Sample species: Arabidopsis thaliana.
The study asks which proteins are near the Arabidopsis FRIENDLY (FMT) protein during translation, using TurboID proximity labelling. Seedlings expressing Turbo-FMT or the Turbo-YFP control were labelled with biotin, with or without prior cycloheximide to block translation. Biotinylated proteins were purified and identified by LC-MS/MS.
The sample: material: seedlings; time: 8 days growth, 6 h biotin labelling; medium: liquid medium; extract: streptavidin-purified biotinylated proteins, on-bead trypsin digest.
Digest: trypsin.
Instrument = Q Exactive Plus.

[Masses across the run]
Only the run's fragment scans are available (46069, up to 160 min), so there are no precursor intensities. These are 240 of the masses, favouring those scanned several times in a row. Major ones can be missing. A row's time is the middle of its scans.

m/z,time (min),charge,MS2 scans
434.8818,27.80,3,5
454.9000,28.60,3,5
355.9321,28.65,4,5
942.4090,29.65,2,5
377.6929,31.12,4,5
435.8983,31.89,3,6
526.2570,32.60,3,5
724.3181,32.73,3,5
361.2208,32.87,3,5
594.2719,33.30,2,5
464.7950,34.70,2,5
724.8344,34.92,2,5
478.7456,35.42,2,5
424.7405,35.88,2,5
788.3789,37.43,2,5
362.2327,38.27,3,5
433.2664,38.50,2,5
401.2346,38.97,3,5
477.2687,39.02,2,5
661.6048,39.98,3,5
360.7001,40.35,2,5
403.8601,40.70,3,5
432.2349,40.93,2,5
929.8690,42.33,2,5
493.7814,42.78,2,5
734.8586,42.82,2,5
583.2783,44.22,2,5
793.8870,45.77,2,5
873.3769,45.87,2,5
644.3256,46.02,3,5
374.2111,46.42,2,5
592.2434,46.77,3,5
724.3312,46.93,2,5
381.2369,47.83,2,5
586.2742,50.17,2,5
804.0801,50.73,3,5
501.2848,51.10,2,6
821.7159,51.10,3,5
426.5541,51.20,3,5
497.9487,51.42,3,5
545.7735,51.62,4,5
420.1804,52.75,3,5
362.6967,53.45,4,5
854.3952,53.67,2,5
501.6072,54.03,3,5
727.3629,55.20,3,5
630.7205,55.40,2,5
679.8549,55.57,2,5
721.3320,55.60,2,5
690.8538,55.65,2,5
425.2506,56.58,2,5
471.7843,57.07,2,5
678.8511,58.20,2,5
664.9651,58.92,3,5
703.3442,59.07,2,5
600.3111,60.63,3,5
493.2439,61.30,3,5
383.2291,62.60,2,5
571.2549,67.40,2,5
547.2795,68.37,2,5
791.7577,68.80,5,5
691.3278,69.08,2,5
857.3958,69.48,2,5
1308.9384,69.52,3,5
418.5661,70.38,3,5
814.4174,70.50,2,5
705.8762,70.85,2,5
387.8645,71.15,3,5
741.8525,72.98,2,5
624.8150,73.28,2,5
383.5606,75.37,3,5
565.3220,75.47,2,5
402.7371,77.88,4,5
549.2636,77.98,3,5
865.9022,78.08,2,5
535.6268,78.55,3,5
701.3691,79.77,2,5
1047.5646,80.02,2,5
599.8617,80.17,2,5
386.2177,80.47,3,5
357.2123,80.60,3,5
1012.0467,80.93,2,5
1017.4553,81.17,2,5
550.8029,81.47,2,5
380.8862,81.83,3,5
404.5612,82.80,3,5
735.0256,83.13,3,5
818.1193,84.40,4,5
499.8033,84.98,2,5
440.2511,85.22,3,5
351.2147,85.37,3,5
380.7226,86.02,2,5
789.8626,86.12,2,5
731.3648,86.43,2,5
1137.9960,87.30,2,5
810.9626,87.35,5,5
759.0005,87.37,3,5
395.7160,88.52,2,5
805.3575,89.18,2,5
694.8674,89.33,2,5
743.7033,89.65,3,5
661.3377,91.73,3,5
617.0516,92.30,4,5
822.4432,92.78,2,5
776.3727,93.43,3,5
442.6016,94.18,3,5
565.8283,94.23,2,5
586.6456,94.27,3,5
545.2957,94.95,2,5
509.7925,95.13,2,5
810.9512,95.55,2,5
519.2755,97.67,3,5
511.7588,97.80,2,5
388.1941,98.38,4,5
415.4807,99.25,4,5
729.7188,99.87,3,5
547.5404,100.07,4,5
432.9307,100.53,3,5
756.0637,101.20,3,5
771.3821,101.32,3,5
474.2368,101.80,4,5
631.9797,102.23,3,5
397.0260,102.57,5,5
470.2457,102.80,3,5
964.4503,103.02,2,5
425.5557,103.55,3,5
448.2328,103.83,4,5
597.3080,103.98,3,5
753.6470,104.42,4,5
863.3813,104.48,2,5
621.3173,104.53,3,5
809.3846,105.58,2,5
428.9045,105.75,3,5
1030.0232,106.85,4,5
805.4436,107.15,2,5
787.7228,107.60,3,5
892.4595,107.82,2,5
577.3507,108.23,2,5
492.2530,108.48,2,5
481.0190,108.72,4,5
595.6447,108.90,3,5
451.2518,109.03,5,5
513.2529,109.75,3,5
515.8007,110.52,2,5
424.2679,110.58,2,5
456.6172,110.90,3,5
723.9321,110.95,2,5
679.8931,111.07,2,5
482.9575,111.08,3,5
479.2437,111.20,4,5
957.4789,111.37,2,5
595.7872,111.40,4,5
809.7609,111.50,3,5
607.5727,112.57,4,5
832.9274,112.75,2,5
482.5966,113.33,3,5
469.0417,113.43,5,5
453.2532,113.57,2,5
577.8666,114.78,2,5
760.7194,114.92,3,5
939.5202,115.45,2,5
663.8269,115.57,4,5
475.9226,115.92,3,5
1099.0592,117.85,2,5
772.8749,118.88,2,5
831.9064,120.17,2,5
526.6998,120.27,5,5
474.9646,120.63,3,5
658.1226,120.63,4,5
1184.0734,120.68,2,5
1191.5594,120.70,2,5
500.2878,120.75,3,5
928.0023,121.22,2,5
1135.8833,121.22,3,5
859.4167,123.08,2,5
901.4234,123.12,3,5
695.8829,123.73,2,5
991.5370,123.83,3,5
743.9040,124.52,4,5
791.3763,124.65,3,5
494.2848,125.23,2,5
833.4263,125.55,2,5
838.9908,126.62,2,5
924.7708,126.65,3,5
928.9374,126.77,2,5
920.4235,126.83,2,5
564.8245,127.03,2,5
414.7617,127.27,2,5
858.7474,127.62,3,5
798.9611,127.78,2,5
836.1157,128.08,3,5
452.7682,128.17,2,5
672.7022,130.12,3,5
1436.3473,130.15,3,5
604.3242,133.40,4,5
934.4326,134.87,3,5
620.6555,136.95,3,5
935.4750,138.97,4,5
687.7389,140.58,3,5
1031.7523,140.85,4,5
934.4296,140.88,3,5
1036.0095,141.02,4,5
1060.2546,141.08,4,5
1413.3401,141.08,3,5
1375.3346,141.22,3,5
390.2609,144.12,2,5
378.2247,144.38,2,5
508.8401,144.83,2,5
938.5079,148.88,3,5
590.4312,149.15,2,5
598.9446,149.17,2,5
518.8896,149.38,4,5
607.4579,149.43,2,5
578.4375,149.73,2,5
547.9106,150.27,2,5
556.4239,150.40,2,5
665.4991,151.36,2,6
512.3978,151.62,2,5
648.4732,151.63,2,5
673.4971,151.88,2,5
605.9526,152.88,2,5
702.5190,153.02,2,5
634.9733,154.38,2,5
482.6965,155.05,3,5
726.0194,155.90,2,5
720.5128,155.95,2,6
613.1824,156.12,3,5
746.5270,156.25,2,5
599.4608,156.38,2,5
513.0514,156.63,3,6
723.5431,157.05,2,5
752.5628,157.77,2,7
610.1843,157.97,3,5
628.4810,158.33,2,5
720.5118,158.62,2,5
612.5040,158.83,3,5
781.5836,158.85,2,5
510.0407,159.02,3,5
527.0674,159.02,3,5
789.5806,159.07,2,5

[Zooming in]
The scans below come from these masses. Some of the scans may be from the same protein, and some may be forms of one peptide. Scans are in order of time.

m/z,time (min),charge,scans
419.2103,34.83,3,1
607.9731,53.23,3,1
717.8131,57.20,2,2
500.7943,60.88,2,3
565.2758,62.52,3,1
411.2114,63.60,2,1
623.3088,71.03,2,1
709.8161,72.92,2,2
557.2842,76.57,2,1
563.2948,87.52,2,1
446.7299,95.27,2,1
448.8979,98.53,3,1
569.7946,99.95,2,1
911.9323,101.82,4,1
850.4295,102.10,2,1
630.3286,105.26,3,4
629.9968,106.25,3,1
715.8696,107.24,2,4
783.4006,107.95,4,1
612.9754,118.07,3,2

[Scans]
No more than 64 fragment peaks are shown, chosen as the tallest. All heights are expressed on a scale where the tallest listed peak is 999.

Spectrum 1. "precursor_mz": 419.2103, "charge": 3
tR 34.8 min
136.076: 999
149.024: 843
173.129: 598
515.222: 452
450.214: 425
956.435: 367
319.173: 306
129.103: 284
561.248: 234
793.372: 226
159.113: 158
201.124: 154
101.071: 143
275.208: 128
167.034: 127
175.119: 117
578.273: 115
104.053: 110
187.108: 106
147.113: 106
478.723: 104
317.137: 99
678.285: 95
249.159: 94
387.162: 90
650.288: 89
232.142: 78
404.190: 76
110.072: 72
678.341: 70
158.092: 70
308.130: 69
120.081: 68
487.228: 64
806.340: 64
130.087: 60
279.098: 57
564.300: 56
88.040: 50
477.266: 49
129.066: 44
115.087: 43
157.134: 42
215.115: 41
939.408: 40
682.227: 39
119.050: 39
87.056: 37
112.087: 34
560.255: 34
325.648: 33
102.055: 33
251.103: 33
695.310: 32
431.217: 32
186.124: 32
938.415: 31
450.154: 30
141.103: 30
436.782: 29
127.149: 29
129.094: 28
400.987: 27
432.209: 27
Peak annotations:
ion	m/z
y(1) +K	147.113
y(2) +K	275.208
y(4) +SD	477.266
y(5) +S	564.300
y(6) +N	678.341
y(7) +D	793.372
y(8) +Y	956.435
y(8) 2+	478.723
b(2) +VS	187.108
b(5) +IYD	578.273
y(1)-H2O	129.103
y(1)-NH3	130.087
y(8)-H2O	938.415
y(8)-NH3	939.408
a(2)	159.113
N immonium	87.056
D immonium	88.040
Y immonium	136.076
Sequence: VSIYDNSSDKK (almost certain)

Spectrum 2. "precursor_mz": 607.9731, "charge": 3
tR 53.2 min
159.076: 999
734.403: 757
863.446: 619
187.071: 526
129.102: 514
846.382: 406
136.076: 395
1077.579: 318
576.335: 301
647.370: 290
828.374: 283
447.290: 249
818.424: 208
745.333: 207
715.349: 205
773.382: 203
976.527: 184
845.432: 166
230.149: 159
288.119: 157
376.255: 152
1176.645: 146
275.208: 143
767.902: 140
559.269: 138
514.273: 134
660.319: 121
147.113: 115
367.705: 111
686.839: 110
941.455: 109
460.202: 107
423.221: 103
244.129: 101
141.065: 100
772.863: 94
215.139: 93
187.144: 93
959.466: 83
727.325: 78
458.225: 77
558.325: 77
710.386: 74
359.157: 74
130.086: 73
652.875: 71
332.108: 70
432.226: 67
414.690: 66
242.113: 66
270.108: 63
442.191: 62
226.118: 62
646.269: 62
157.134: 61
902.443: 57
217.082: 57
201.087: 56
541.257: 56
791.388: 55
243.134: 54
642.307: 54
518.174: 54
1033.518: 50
Peak annotations:
ion	m/z
y(1) +K	147.113
y(2) +K	275.208
y(3) +T	376.255
y(4) +A	447.290
y(5) +E	576.335
y(6) +A	647.370
y(7) +S	734.403
y(7) 2+	367.705
y(8) +E	863.446
y(8) 2+	432.226
y(9) +I	976.527
y(10) +T	1077.579
y(11) +V	1176.645
y(12) 2+ +K	652.875
y(13) 2+ +D	710.386
y(14) 2+ +D	767.902
y(15) 2+ +T	818.424
b(2) +DA	187.071
b(3) +T	288.119
b(5) +DD	518.174
b(6) +K	646.269
b(7) +V	745.333
b(8) +T	846.382
b(9) +I	959.466
y(1)-H2O	129.102
y(1)-NH3	130.086
y(5)-H2O	558.325
y(8)-H2O	845.432
y(8)-H2O 2+	423.221
b(3)-H2O	270.108
b(7)-H2O	727.325
b(8)-H2O	828.374
b(8)-H2O 2+	414.690
b(9)-H2O	941.455
a(2)	159.076
TI-CO internal	187.144
AE internal	201.087
TI internal	215.139
TD internal	217.082
TK internal	230.149
IE internal	243.134
DK internal	244.129
TDD internal	332.108
DDK internal	359.157
DDKV internal	458.225
TDDK internal	460.202
Sequence: DATDDKVTIESAEATKK (almost certain)

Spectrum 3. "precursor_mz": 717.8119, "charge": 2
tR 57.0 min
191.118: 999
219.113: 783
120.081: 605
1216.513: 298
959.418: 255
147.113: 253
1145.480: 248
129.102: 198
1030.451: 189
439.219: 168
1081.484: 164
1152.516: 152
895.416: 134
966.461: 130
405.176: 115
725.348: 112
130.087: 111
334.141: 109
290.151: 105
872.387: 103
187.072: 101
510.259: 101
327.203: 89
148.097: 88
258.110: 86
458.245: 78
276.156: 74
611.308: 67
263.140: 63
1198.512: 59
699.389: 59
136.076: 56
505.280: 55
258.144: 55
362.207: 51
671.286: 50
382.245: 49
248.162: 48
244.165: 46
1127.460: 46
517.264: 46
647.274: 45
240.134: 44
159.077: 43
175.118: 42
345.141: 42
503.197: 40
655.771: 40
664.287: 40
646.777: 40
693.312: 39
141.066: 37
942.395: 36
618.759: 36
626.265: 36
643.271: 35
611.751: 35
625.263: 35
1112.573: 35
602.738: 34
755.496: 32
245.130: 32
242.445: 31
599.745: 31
Peak annotations:
ion	m/z
y(1) +K	147.113
y(2) +E	276.156
y(3) +Y	439.219
y(4) +A	510.259
y(5) +T	611.308
y(6) +N	725.348
y(7) +M[Oxidation]	872.387
y(8) +S	959.418
y(9) +A	1030.451
y(10) +D	1145.480
y(11) +A	1216.513
b(2) +AF	219.113
b(3) +A	290.151
b(4) +D	405.176
y(1)-H2O	129.102
y(1)-NH3	130.087
y(2)-H2O	258.144
y(8)-CH4SO	895.416
y(8)-NH3	942.395
y(9)-CH4SO	966.461
y(10)-CH4SO	1081.484
y(10)-H2O	1127.460
y(11)-CH4SO	1152.516
y(11)-H2O	1198.512
a(2)	191.118
AS-H2O internal	141.066
AS internal	159.077
AD internal	187.072
ADA internal	258.110
FAD internal	334.141
ADAS internal	345.141
F immonium	120.081
Y immonium	136.076
Sequence: AFADASM[Oxidation]NTAYEK (almost certain)

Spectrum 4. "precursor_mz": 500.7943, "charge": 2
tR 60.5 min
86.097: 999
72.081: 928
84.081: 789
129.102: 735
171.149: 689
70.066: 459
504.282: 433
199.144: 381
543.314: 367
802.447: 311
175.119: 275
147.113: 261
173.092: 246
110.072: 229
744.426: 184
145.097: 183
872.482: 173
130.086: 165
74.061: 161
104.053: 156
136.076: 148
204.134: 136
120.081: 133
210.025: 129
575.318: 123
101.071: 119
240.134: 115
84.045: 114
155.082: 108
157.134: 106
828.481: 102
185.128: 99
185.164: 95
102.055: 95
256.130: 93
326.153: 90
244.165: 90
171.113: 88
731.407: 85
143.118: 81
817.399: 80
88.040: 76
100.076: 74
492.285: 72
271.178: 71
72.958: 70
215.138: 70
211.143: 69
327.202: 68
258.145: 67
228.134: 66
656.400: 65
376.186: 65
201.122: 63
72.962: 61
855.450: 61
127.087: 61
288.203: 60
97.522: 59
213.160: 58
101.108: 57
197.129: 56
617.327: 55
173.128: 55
Peak annotations:
ion	m/z
y(1) +K	147.113
y(4) +PPY	504.282
y(5) +A	575.318
y(7) +GV	731.407
y(8) +A	802.447
b(2) +VV	199.144
b(4) +AG	327.202
y(1)-H2O	129.102
y(1)-NH3	130.086
a(2)	171.149
precursor-NH3 2+	492.285
VAG internal	228.134
P immonium	70.066
V immonium	72.081
K-NH3 immonium	84.081
K immonium	101.108
Y immonium	136.076
Sequence: VVAGVAPPYK (almost certain)

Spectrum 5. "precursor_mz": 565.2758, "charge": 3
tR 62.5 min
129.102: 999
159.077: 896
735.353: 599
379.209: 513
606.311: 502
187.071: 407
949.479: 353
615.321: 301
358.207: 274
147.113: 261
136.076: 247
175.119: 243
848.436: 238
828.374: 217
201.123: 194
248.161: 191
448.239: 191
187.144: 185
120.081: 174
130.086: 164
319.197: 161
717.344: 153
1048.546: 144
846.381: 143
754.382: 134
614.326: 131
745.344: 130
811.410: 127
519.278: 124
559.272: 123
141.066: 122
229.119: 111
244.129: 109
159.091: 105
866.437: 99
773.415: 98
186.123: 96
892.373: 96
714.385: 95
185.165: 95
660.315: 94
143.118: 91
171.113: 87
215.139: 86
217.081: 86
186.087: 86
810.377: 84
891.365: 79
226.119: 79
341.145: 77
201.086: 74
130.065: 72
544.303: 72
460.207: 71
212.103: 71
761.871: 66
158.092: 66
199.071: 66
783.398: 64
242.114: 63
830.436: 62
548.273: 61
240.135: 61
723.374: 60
Relative to scan 2, this peptide measures about 128.09 Da lighter. Recurring here: scan 2's b(2), b(7), b(8) and y(1). Shifted by that mass: scan 2's y(3) to 248.161 (y(2) here), y(4) to 319.197 (y(3) here), y(5) to 448.239 (y(4) here), y(6) to 519.278 (y(5) here), y(7) to 606.311 (y(6) here).
Peak annotations:
ion	m/z
y(1) +K	147.113
y(2) +T	248.161
y(3) +A	319.197
y(4) +E	448.239
y(5) +A	519.278
y(6) +S	606.311
y(7) +E	735.353
y(8) +I	848.436
y(9) +T	949.479
y(10) +V	1048.546
y(14) 2+	754.382
b(2) +DA	187.071
b(7)	745.344
b(8) +T	846.381
y(1)-H2O	129.102
y(1)-NH3	130.086
y(7)-H2O	717.344
y(8)-H2O	830.436
b(8)-H2O	828.374
a(2)	159.077
precursor-H2O 3+	559.272
TI-CO internal	187.144
TD-H2O internal	199.071
AE internal	201.086
VT internal	201.123
TI internal	215.139
TD internal	217.081
DK internal	244.129
TDDK internal	460.207
Sequence: DATDDKVTIESAEATK (almost certain)

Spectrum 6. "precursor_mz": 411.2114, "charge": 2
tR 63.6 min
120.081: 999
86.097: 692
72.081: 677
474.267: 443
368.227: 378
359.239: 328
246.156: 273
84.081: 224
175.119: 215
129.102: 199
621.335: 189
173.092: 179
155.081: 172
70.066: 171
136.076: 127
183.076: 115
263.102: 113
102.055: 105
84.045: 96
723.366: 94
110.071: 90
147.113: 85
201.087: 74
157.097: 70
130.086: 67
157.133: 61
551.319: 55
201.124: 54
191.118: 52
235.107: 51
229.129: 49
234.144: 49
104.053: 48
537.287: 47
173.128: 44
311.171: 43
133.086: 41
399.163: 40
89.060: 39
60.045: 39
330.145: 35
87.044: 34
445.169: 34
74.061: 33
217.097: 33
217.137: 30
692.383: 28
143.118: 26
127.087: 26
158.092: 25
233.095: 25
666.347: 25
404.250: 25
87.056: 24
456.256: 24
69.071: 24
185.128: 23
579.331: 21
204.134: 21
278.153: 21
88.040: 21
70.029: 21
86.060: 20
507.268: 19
Peak annotations:
ion	m/z
y(1) +R	175.119
y(2) +A	246.156
y(3) +I	359.239
y(4) +D	474.267
y(5) +F	621.335
y(5) 2+	311.171
b(2) +EA	201.087
y(1)-NH3	158.092
y(2)-NH3	229.129
y(4)-H2O	456.256
b(2)-H2O	183.076
b(3)-H2O	330.145
b(4)-H2O	445.169
a(1)	102.055
a(2)	173.092
IA-CO internal	157.133
IA internal	185.128
FD-CO internal	235.107
FD internal	263.102
E-H2O immonium	84.045
L/I immonium	86.097
D immonium	88.040
F immonium	120.081
Sequence: EAFDIAR (almost certain)
Apparently also in the isolation window: VGDFGLSK (2+), giving y(1) 147.113, b(2) 157.097, y(2) 234.144, y(4) 404.250, y(5) 551.319, y(6) 666.347, y(7) 723.366

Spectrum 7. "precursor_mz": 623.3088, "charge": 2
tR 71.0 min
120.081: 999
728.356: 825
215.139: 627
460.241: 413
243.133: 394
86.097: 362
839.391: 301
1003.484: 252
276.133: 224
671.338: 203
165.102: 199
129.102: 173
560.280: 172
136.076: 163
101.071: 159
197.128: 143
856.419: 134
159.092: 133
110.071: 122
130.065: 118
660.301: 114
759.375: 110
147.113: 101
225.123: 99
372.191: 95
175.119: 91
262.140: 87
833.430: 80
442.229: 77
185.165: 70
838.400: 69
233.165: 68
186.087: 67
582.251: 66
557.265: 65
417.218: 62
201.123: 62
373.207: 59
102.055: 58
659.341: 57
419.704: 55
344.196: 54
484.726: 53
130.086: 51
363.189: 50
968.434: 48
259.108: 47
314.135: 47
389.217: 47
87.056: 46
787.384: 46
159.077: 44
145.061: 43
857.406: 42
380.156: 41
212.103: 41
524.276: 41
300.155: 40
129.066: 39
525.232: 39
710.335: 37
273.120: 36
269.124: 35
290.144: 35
Peak annotations:
ion	m/z
y(1) +K	147.113
y(2) +D	262.140
y(3) +T	363.189
y(4) +P	460.241
y(6) +PN	671.338
y(7) +G	728.356
y(8) +Q	856.419
y(9) +F	1003.484
b(2) +EL	243.133
y(1)-H2O	129.102
y(1)-NH3	130.086
y(4)-H2O	442.229
y(8)-H2O	838.400
y(8)-NH3	839.391
y(8)-H2O 2+	419.704
b(2)-H2O	225.123
b(3)-H2O	372.191
b(5)-H2O	557.265
a(1)	102.055
a(2)	215.139
QG internal	186.087
PN internal	212.103
GPN internal	269.124
FQ internal	276.133
PTD internal	314.135
LFQ internal	389.217
PNPTD internal	525.232
L/I immonium	86.097
N immonium	87.056
Q immonium	101.071
F immonium	120.081
Sequence: ELFQGPNPTDK (almost certain)

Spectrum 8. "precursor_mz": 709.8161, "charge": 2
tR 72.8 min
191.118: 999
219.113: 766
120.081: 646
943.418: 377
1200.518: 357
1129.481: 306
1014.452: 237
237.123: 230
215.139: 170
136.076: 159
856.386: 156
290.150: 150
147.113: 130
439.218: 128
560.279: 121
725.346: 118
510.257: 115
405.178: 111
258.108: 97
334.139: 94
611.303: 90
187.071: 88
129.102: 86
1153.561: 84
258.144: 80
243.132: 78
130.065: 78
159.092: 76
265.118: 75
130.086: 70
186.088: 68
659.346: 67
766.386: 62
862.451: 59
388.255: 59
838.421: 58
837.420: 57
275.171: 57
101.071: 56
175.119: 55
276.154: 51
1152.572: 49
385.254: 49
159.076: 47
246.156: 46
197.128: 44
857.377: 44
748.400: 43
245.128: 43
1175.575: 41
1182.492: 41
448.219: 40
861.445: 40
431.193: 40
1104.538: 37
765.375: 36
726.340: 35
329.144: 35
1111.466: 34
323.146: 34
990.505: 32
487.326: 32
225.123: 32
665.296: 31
Relative to scan 3, this peptide measures about 15.99 Da lighter. The peaks in common include scan 3's b(3), b(4), y(1), y(2), y(3), y(4), y(5) and y(6). Shifted by that mass: that scan's y(7) to 856.386, y(8) to 943.418, y(9) to 1014.452, y(10) to 1129.481, y(11) to 1200.518.
Peak annotations:
ion	m/z
y(1) +K	147.113
y(2) +E	276.154
y(3) +Y	439.218
y(4) +A	510.257
y(5) +T	611.303
y(6) +N	725.346
y(7) +M	856.386
y(8) +S	943.418
y(9) +A	1014.452
y(10) +D	1129.481
y(11) +A	1200.518
b(2) +AF	219.113
b(3) +A	290.150
b(4) +D	405.178
y(1)-H2O	129.102
y(1)-NH3	130.086
y(2)-H2O	258.144
y(10)-H2O	1111.466
y(12)-H2O 2+	665.296
a(2)	191.118
AS internal	159.076
AD internal	187.071
ADA internal	258.108
FAD internal	334.139
F immonium	120.081
Y immonium	136.076
Sequence: AFADASMNTAYEK (almost certain)

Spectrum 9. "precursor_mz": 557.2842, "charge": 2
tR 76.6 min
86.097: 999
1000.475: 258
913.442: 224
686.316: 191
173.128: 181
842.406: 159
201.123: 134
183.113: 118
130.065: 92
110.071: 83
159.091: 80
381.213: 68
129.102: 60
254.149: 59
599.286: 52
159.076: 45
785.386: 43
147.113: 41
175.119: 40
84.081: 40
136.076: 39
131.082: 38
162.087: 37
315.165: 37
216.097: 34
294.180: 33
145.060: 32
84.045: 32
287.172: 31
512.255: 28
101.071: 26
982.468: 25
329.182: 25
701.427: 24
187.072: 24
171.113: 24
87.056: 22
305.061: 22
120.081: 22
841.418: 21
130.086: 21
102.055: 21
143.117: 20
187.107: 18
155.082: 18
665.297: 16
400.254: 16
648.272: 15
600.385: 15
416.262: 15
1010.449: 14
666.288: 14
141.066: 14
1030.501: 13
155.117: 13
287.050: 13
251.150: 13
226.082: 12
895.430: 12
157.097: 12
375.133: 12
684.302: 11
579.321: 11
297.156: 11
Peak annotations:
ion	m/z
y(1) +K	147.113
y(2) +F	294.180
y(3) +S	381.213
y(4) +M	512.255
y(5) +S	599.286
y(6) +S	686.316
y(7) +V	785.386
y(8) +G	842.406
y(9) +A	913.442
y(10) +S	1000.475
b(2) +IS	201.123
b(4) +AG	329.182
y(1)-H2O	129.102
y(1)-NH3	130.086
y(9)-H2O	895.430
y(10)-H2O	982.468
b(2)-H2O	183.113
b(3)-H2O	254.149
a(2)	173.128
SA-CO internal	131.082
SA-H2O internal	141.066
GV internal	157.097
SA internal	159.076
VS internal	187.107
SAG internal	216.097
SAGV internal	315.165
K-NH3 immonium	84.081
L/I immonium	86.097
F immonium	120.081
Sequence: ISAGVSSMSFK (almost certain)

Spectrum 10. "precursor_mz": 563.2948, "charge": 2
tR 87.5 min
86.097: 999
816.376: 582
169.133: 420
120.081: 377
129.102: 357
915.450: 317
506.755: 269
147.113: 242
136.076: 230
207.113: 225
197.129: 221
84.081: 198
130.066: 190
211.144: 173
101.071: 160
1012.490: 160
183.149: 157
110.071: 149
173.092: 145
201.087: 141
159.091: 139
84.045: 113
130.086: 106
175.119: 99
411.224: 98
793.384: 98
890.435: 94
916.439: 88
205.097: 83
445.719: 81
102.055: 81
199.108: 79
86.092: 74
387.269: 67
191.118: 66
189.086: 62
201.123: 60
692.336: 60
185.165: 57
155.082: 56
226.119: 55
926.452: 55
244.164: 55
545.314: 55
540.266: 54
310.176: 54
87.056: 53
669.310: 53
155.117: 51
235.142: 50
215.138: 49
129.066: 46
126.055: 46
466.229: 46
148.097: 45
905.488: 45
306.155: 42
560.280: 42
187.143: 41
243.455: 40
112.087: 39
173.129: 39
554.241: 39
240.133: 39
Peak annotations:
ion	m/z
y(1) +K	147.113
y(2) +Y	310.176
y(3) +T	411.224
y(4) +E	540.266
y(5) +E	669.310
y(6) +F	816.376
y(7) +V	915.450
y(8) +P	1012.490
y(8) 2+	506.755
b(2) +LP	211.144
y(1)-H2O	129.102
y(1)-NH3	130.086
a(2)	183.149
PV-CO internal	169.133
PV internal	197.129
E-H2O immonium	84.045
K-NH3 immonium	84.081
L/I immonium	86.097
E immonium	102.055
F immonium	120.081
Y immonium	136.076
Sequence: LPVFEETYK (almost certain)

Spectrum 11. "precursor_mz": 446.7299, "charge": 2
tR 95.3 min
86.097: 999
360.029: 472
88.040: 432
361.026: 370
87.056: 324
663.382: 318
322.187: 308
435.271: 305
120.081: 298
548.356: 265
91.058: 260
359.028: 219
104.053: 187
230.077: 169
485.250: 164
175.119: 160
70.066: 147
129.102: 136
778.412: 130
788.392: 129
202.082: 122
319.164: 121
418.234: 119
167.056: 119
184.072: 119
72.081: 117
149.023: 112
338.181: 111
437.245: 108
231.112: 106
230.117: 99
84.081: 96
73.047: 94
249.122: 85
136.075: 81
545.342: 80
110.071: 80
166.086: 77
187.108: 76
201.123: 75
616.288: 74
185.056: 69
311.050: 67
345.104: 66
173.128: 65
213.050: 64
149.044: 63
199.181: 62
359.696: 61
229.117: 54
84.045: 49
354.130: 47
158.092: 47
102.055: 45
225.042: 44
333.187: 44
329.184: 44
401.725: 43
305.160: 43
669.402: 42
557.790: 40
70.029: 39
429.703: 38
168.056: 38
Peak annotations:
ion	m/z
y(1) +F	166.086
y(2) +R	322.187
y(3) +I	435.271
y(4) +L	548.356
y(5) +D	663.382
y(6) +D	778.412
b(2) +ND	230.077
b(3) +D	345.104
y(2)-NH3	305.160
b(2)-NH3	213.050
a(1)	87.056
a(2)	202.082
L/I immonium	86.097
D immonium	88.040
F immonium	120.081
Sequence: NDDLIRF (almost certain)

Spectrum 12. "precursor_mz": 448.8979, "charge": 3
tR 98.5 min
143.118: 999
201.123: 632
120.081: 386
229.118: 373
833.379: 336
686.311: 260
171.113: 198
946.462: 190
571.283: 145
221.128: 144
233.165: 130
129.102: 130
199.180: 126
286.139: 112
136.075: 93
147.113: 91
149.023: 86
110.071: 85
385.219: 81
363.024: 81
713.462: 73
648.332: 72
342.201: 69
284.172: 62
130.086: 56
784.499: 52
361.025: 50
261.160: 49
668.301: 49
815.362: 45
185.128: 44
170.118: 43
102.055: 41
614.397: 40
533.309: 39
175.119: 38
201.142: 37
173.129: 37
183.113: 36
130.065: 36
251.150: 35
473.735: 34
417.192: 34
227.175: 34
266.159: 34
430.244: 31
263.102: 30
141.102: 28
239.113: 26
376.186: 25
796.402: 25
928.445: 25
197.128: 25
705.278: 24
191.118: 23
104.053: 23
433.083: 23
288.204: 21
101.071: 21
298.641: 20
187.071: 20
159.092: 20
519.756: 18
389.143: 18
Peak annotations:
ion	m/z
y(1) +K	147.113
y(2) +H	284.172
y(3) +T	385.219
y(5) +GE	571.283
y(6) +D	686.311
y(7) +F	833.379
y(7) 2+	417.192
y(8) +L	946.462
y(8) 2+	473.735
b(2) +GL	171.113
b(3) +D	286.139
y(1)-H2O	129.102
y(1)-NH3	130.086
y(2)-H2O	266.159
y(6)-H2O	668.301
y(7)-H2O	815.362
y(8)-H2O	928.445
a(2)	143.118
GE internal	187.071
IL-CO internal	199.180
LD-CO internal	201.123
IL internal	227.175
LD internal	229.118
LF-CO internal	233.165
TH internal	239.113
LF internal	261.160
FD internal	263.102
LDI internal	342.201
LFD internal	376.186
E immonium	102.055
H immonium	110.071
F immonium	120.081
Sequence: GLDILFDGETHK (almost certain)

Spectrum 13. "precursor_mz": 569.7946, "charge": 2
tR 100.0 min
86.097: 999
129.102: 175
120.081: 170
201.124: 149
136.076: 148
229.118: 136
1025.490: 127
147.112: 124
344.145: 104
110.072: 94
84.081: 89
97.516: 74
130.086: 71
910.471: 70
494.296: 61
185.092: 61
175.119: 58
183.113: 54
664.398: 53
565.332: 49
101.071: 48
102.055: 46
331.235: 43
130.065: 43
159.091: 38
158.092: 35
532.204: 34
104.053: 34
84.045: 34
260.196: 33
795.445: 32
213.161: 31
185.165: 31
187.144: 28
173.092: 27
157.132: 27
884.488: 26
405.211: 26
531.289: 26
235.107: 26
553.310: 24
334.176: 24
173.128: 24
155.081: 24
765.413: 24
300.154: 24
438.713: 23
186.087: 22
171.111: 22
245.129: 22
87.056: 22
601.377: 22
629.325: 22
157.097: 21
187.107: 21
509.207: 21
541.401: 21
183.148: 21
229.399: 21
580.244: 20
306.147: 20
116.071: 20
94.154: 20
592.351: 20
Peak annotations:
ion	m/z
y(1) +K	147.112
y(2) +L	260.196
y(3) +A	331.235
y(4) +Y	494.296
y(5) +A	565.332
y(6) +V	664.398
y(7) +M	795.445
y(8) +D	910.471
y(9) +D	1025.490
b(2) +ID	229.118
b(3) +D	344.145
y(1)-H2O	129.102
y(1)-NH3	130.086
a(2)	201.124
VA internal	171.111
AY internal	235.107
VAY internal	334.176
VAYA internal	405.211
K-NH3 immonium	84.081
L/I immonium	86.097
M immonium	104.053
Y immonium	136.076
Sequence: IDDMVAYALK (almost certain)

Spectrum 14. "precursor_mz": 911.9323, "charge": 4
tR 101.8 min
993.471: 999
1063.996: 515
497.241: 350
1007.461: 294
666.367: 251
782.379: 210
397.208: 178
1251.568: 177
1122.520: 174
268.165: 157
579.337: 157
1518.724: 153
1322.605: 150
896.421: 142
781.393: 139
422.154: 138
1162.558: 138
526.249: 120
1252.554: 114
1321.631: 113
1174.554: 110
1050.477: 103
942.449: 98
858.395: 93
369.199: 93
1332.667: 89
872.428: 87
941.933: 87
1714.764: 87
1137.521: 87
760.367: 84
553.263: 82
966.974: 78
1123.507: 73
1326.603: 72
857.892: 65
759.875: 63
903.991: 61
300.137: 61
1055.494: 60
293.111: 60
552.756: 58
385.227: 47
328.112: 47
Peak annotations:
ion	m/z
y(3) +HGR	369.199
y(5) +PI	579.337
y(6) +S	666.367
y(7) +D	781.393
y(8) +D	896.421
y(9) +P	993.471
y(9) 2+	497.241
y(10) +E	1122.520
y(11) +E	1251.568
y(12) +A	1322.605
y(14) +PV	1518.724
y(14) 2+	759.875
b(2) +YE	293.111
b(3) +E	422.154
b(15)	1714.764
b(15) 2+	857.892
b(17) 2+ +PA	941.933
b(18) 2+ +M	1007.461
b(19) 2+ +I	1063.996
b(24) 2+	1326.603
y(10)-H2O 2+	552.756
b(19)-NH3 2+	1055.494
PVA internal	268.165
PAM internal	300.137
PDD internal	328.112
PVAE internal	397.208
PVAEE internal	526.249
b(15) 2+ isotope	858.395
Sequence: YEEMNKPSAPLTSHEPAMIPVAEEPDDSPIHGR (highly likely)

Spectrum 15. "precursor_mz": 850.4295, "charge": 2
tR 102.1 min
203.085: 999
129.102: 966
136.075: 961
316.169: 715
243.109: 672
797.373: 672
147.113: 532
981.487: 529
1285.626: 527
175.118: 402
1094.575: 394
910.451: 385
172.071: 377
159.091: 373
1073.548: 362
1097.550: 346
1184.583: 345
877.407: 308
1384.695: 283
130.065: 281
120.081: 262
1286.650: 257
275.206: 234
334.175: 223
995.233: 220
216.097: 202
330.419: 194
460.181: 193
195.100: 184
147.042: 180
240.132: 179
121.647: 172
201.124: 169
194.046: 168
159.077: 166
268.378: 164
Peak annotations:
ion	m/z
y(1) +K	147.113
y(10)	1097.550
y(11) +S	1184.583
y(12) +T	1285.626
y(13) +V	1384.695
b(2) +AM	203.085
b(3) +L	316.169
y(1)-H2O	129.102
Y immonium	136.075
Sequence: AMLVTSSQLASYDSVK (highly likely)

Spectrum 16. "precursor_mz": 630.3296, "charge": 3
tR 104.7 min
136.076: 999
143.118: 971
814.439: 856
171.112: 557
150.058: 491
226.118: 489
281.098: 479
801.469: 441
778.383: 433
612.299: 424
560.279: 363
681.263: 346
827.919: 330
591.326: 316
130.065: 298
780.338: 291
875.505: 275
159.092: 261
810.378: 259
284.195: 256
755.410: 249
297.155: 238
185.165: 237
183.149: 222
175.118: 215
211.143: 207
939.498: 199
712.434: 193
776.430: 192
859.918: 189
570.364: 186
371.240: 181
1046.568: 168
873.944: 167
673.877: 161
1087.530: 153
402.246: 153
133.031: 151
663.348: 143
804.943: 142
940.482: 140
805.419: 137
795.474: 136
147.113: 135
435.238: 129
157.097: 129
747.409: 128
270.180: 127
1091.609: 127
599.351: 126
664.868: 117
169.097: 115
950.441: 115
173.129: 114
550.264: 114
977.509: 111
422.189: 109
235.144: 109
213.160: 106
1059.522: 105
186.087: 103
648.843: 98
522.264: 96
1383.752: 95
Peak annotations: none made
Sequence: unknown

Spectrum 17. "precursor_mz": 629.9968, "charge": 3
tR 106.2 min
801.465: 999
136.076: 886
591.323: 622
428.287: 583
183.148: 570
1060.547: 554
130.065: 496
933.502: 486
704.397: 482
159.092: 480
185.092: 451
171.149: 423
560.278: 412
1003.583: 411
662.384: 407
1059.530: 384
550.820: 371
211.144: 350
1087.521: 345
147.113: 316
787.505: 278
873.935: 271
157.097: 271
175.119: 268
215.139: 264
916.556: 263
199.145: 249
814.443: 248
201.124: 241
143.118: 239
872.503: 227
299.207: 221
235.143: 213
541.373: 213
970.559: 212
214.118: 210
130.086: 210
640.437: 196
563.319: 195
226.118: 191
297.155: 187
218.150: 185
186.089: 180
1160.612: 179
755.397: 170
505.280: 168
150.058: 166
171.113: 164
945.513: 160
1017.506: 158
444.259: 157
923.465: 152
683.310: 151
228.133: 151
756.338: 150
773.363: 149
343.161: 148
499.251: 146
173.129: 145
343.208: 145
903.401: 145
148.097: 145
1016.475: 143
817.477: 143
Peak annotations:
ion	m/z
y(1) +R	175.119
y(3) +PA	343.208
y(4) +T	444.259
y(5) +F	591.323
y(6) +I	704.397
y(7) +P	801.465
y(8) +A	872.503
b(8)	903.401
b(9) +L	1016.475
b(10) +A	1087.521
y(4)-NH3 2+	214.118
Sequence: FPGRDNESLAPIFTPAR (almost certain)

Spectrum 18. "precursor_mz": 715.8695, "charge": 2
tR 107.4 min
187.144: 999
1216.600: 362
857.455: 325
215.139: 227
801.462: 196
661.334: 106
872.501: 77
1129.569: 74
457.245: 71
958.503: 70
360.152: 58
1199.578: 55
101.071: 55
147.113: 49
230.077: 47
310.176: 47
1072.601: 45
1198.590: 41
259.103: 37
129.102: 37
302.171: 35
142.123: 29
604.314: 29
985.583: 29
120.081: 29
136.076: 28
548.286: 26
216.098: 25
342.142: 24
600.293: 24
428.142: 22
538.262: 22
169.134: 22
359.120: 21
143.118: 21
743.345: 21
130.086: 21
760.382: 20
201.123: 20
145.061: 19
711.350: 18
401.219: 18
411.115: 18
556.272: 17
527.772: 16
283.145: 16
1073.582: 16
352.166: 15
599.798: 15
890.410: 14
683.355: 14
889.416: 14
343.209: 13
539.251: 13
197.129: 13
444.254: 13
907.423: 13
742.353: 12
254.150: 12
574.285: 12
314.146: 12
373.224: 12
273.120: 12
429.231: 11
Relative to scan 17, the neutral mass is about 457.24 Da lighter. Recurring here: that scan's y(3), y(4), y(7) and y(8).
Peak annotations:
ion	m/z
y(3) +PAR	343.209
y(4) +T	444.254
y(7) +PIF	801.462
y(8) +A	872.501
y(9) +L	985.583
b(2) +DN	230.077
b(3) +E	359.120
b(4)-H2O	428.142
F immonium	120.081
Sequence: DNESLAPIFTPAR (highly likely)

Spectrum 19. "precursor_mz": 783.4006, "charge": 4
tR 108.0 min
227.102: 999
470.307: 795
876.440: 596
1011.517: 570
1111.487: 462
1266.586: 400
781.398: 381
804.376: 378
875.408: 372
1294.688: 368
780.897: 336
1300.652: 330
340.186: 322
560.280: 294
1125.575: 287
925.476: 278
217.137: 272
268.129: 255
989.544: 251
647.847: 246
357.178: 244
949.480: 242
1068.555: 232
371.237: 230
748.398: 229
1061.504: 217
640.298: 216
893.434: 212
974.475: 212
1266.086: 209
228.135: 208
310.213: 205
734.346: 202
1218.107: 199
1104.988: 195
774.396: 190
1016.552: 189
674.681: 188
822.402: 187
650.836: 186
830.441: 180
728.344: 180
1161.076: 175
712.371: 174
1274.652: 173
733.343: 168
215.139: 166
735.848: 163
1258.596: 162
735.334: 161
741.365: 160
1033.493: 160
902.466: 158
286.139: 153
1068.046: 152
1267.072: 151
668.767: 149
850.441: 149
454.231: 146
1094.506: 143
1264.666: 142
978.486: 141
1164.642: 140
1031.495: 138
Peak annotations:
ion	m/z
y(3) +PVR	371.237
y(4) +V	470.307
y(6) +YD	748.398
y(8) +IQ	989.544
y(11) +PAH	1294.688
y(11) 2+	647.847
y(12) 2+ +E	712.371
y(13) 2+ +H	780.897
y(14) 2+ +V	830.441
y(17) 2+ +PQH	1011.517
y(17) 3+	674.681
y(18) 2+ +L	1068.046
y(19) 2+ +D	1125.575
y(20) 2+ +A	1161.076
y(20) 3+	774.396
y(21) 2+ +N	1218.107
y(22) 2+ +L	1274.652
y(24) 3+ +PE	925.476
b(3) +STP	286.139
b(4) +A	357.178
b(5) +P	454.231
b(3)-H2O	268.129
PEL internal	340.186
PQHVHE internal	728.344
y(13) 2+ isotope	781.398
y(18) 2+ isotope	1068.555
Sequence: STPAPELNADLPQHVHEPAHIQYDVPVR (almost certain)

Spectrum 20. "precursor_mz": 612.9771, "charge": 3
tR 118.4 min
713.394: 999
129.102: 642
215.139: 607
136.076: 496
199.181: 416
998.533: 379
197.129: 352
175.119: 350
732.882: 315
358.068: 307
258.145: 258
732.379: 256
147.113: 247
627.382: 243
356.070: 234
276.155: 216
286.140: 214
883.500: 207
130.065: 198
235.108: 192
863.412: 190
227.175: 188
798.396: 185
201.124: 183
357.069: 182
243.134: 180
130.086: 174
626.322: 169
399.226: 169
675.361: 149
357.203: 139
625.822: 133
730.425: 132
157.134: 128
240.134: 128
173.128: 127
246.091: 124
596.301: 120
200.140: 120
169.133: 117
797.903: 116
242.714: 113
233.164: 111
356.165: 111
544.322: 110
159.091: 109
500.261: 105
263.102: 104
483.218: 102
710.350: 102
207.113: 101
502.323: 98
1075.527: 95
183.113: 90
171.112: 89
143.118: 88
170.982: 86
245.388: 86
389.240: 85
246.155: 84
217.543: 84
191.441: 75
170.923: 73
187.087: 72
Peak annotations:
ion	m/z
y(1) +K	147.113
y(2) +E	276.155
y(3) +L	389.240
y(4) +L	502.323
y(10) 2+	625.822
y(11) 2+ +V	675.361
y(12) 2+ +N	732.379
y(13) 2+ +M	797.903
b(2) +EL	243.134
y(1)-H2O	129.102
y(1)-NH3	130.086
y(2)-H2O	258.145
b(3)-H2O	356.165
a(2)	215.139
y(10) 2+ isotope	626.322
y(12) 2+ isotope	732.882
Sequence: ELMNVSNRFDELLEK (almost certain)

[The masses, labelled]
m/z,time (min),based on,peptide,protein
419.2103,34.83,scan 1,VSIYDNSSDKK,At3g51130
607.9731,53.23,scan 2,DATDDKVTIESAEATKK,CICDH
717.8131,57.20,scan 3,AFADASM[Oxidation]NTAYEK,CICDH
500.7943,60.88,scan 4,VVAGVAPPYK,PUMP5
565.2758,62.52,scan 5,DATDDKVTIESAEATK,CICDH
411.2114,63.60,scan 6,EAFDIAR,TOL1
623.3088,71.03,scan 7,ELFQGPNPTDK,TOL1
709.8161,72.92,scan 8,AFADASMNTAYEK,CICDH
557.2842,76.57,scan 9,ISAGVSSMSFK,TOL1
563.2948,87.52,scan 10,LPVFEETYK,TOL1
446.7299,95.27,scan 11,NDDLIRF,TOL1
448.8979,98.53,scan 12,GLDILFDGETHK,At3g51130
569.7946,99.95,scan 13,IDDMVAYALK,CICDH
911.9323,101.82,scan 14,YEEMNKPSAPLTSHEPAMIPVAEEPDDSPIHGR,TOL1
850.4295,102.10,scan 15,AMLVTSSQLASYDSVK,PUMP5
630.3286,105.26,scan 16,unassigned,-
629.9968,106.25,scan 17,FPGRDNESLAPIFTPAR,TOL1
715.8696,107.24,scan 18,DNESLAPIFTPAR,TOL1
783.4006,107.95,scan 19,STPAPELNADLPQHVHEPAHIQYDVPVR,TOL1
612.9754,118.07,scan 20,ELMNVSNRFDELLEK,CYP705A5

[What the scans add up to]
- Scans 1 and 12: 2 peptides of PHAF1 protein At3g51130 (At3g51130, Q9SD33). These scans cover residues 192-202 and 297-308 of its 410 residues.
- Scans 2, 3, 5, 8 and 13: 4 peptides of Cytosolic isocitrate dehydrogenase [NADP] (CICDH, Q9SRZ6). These scans cover residues 52-68, 191-203 and 251-260 of its 410 residues.
- Scans 4 and 15: 2 peptides of Mitochondrial uncoupling protein 5 (PUMP5, Q9SJY5). These scans cover residues 191-206 and 252-261 of its 313 residues.
- Scans 6, 7, 9, 10, 11, 14, 17, 18 and 19: 9 peptides of TOM1-like protein 1 (TOL1, Q9LFL3). These scans cover residues 27-37, 40-50, 165-173, 182-226, 235-241, 310-342 and 401-407 of its 407 residues.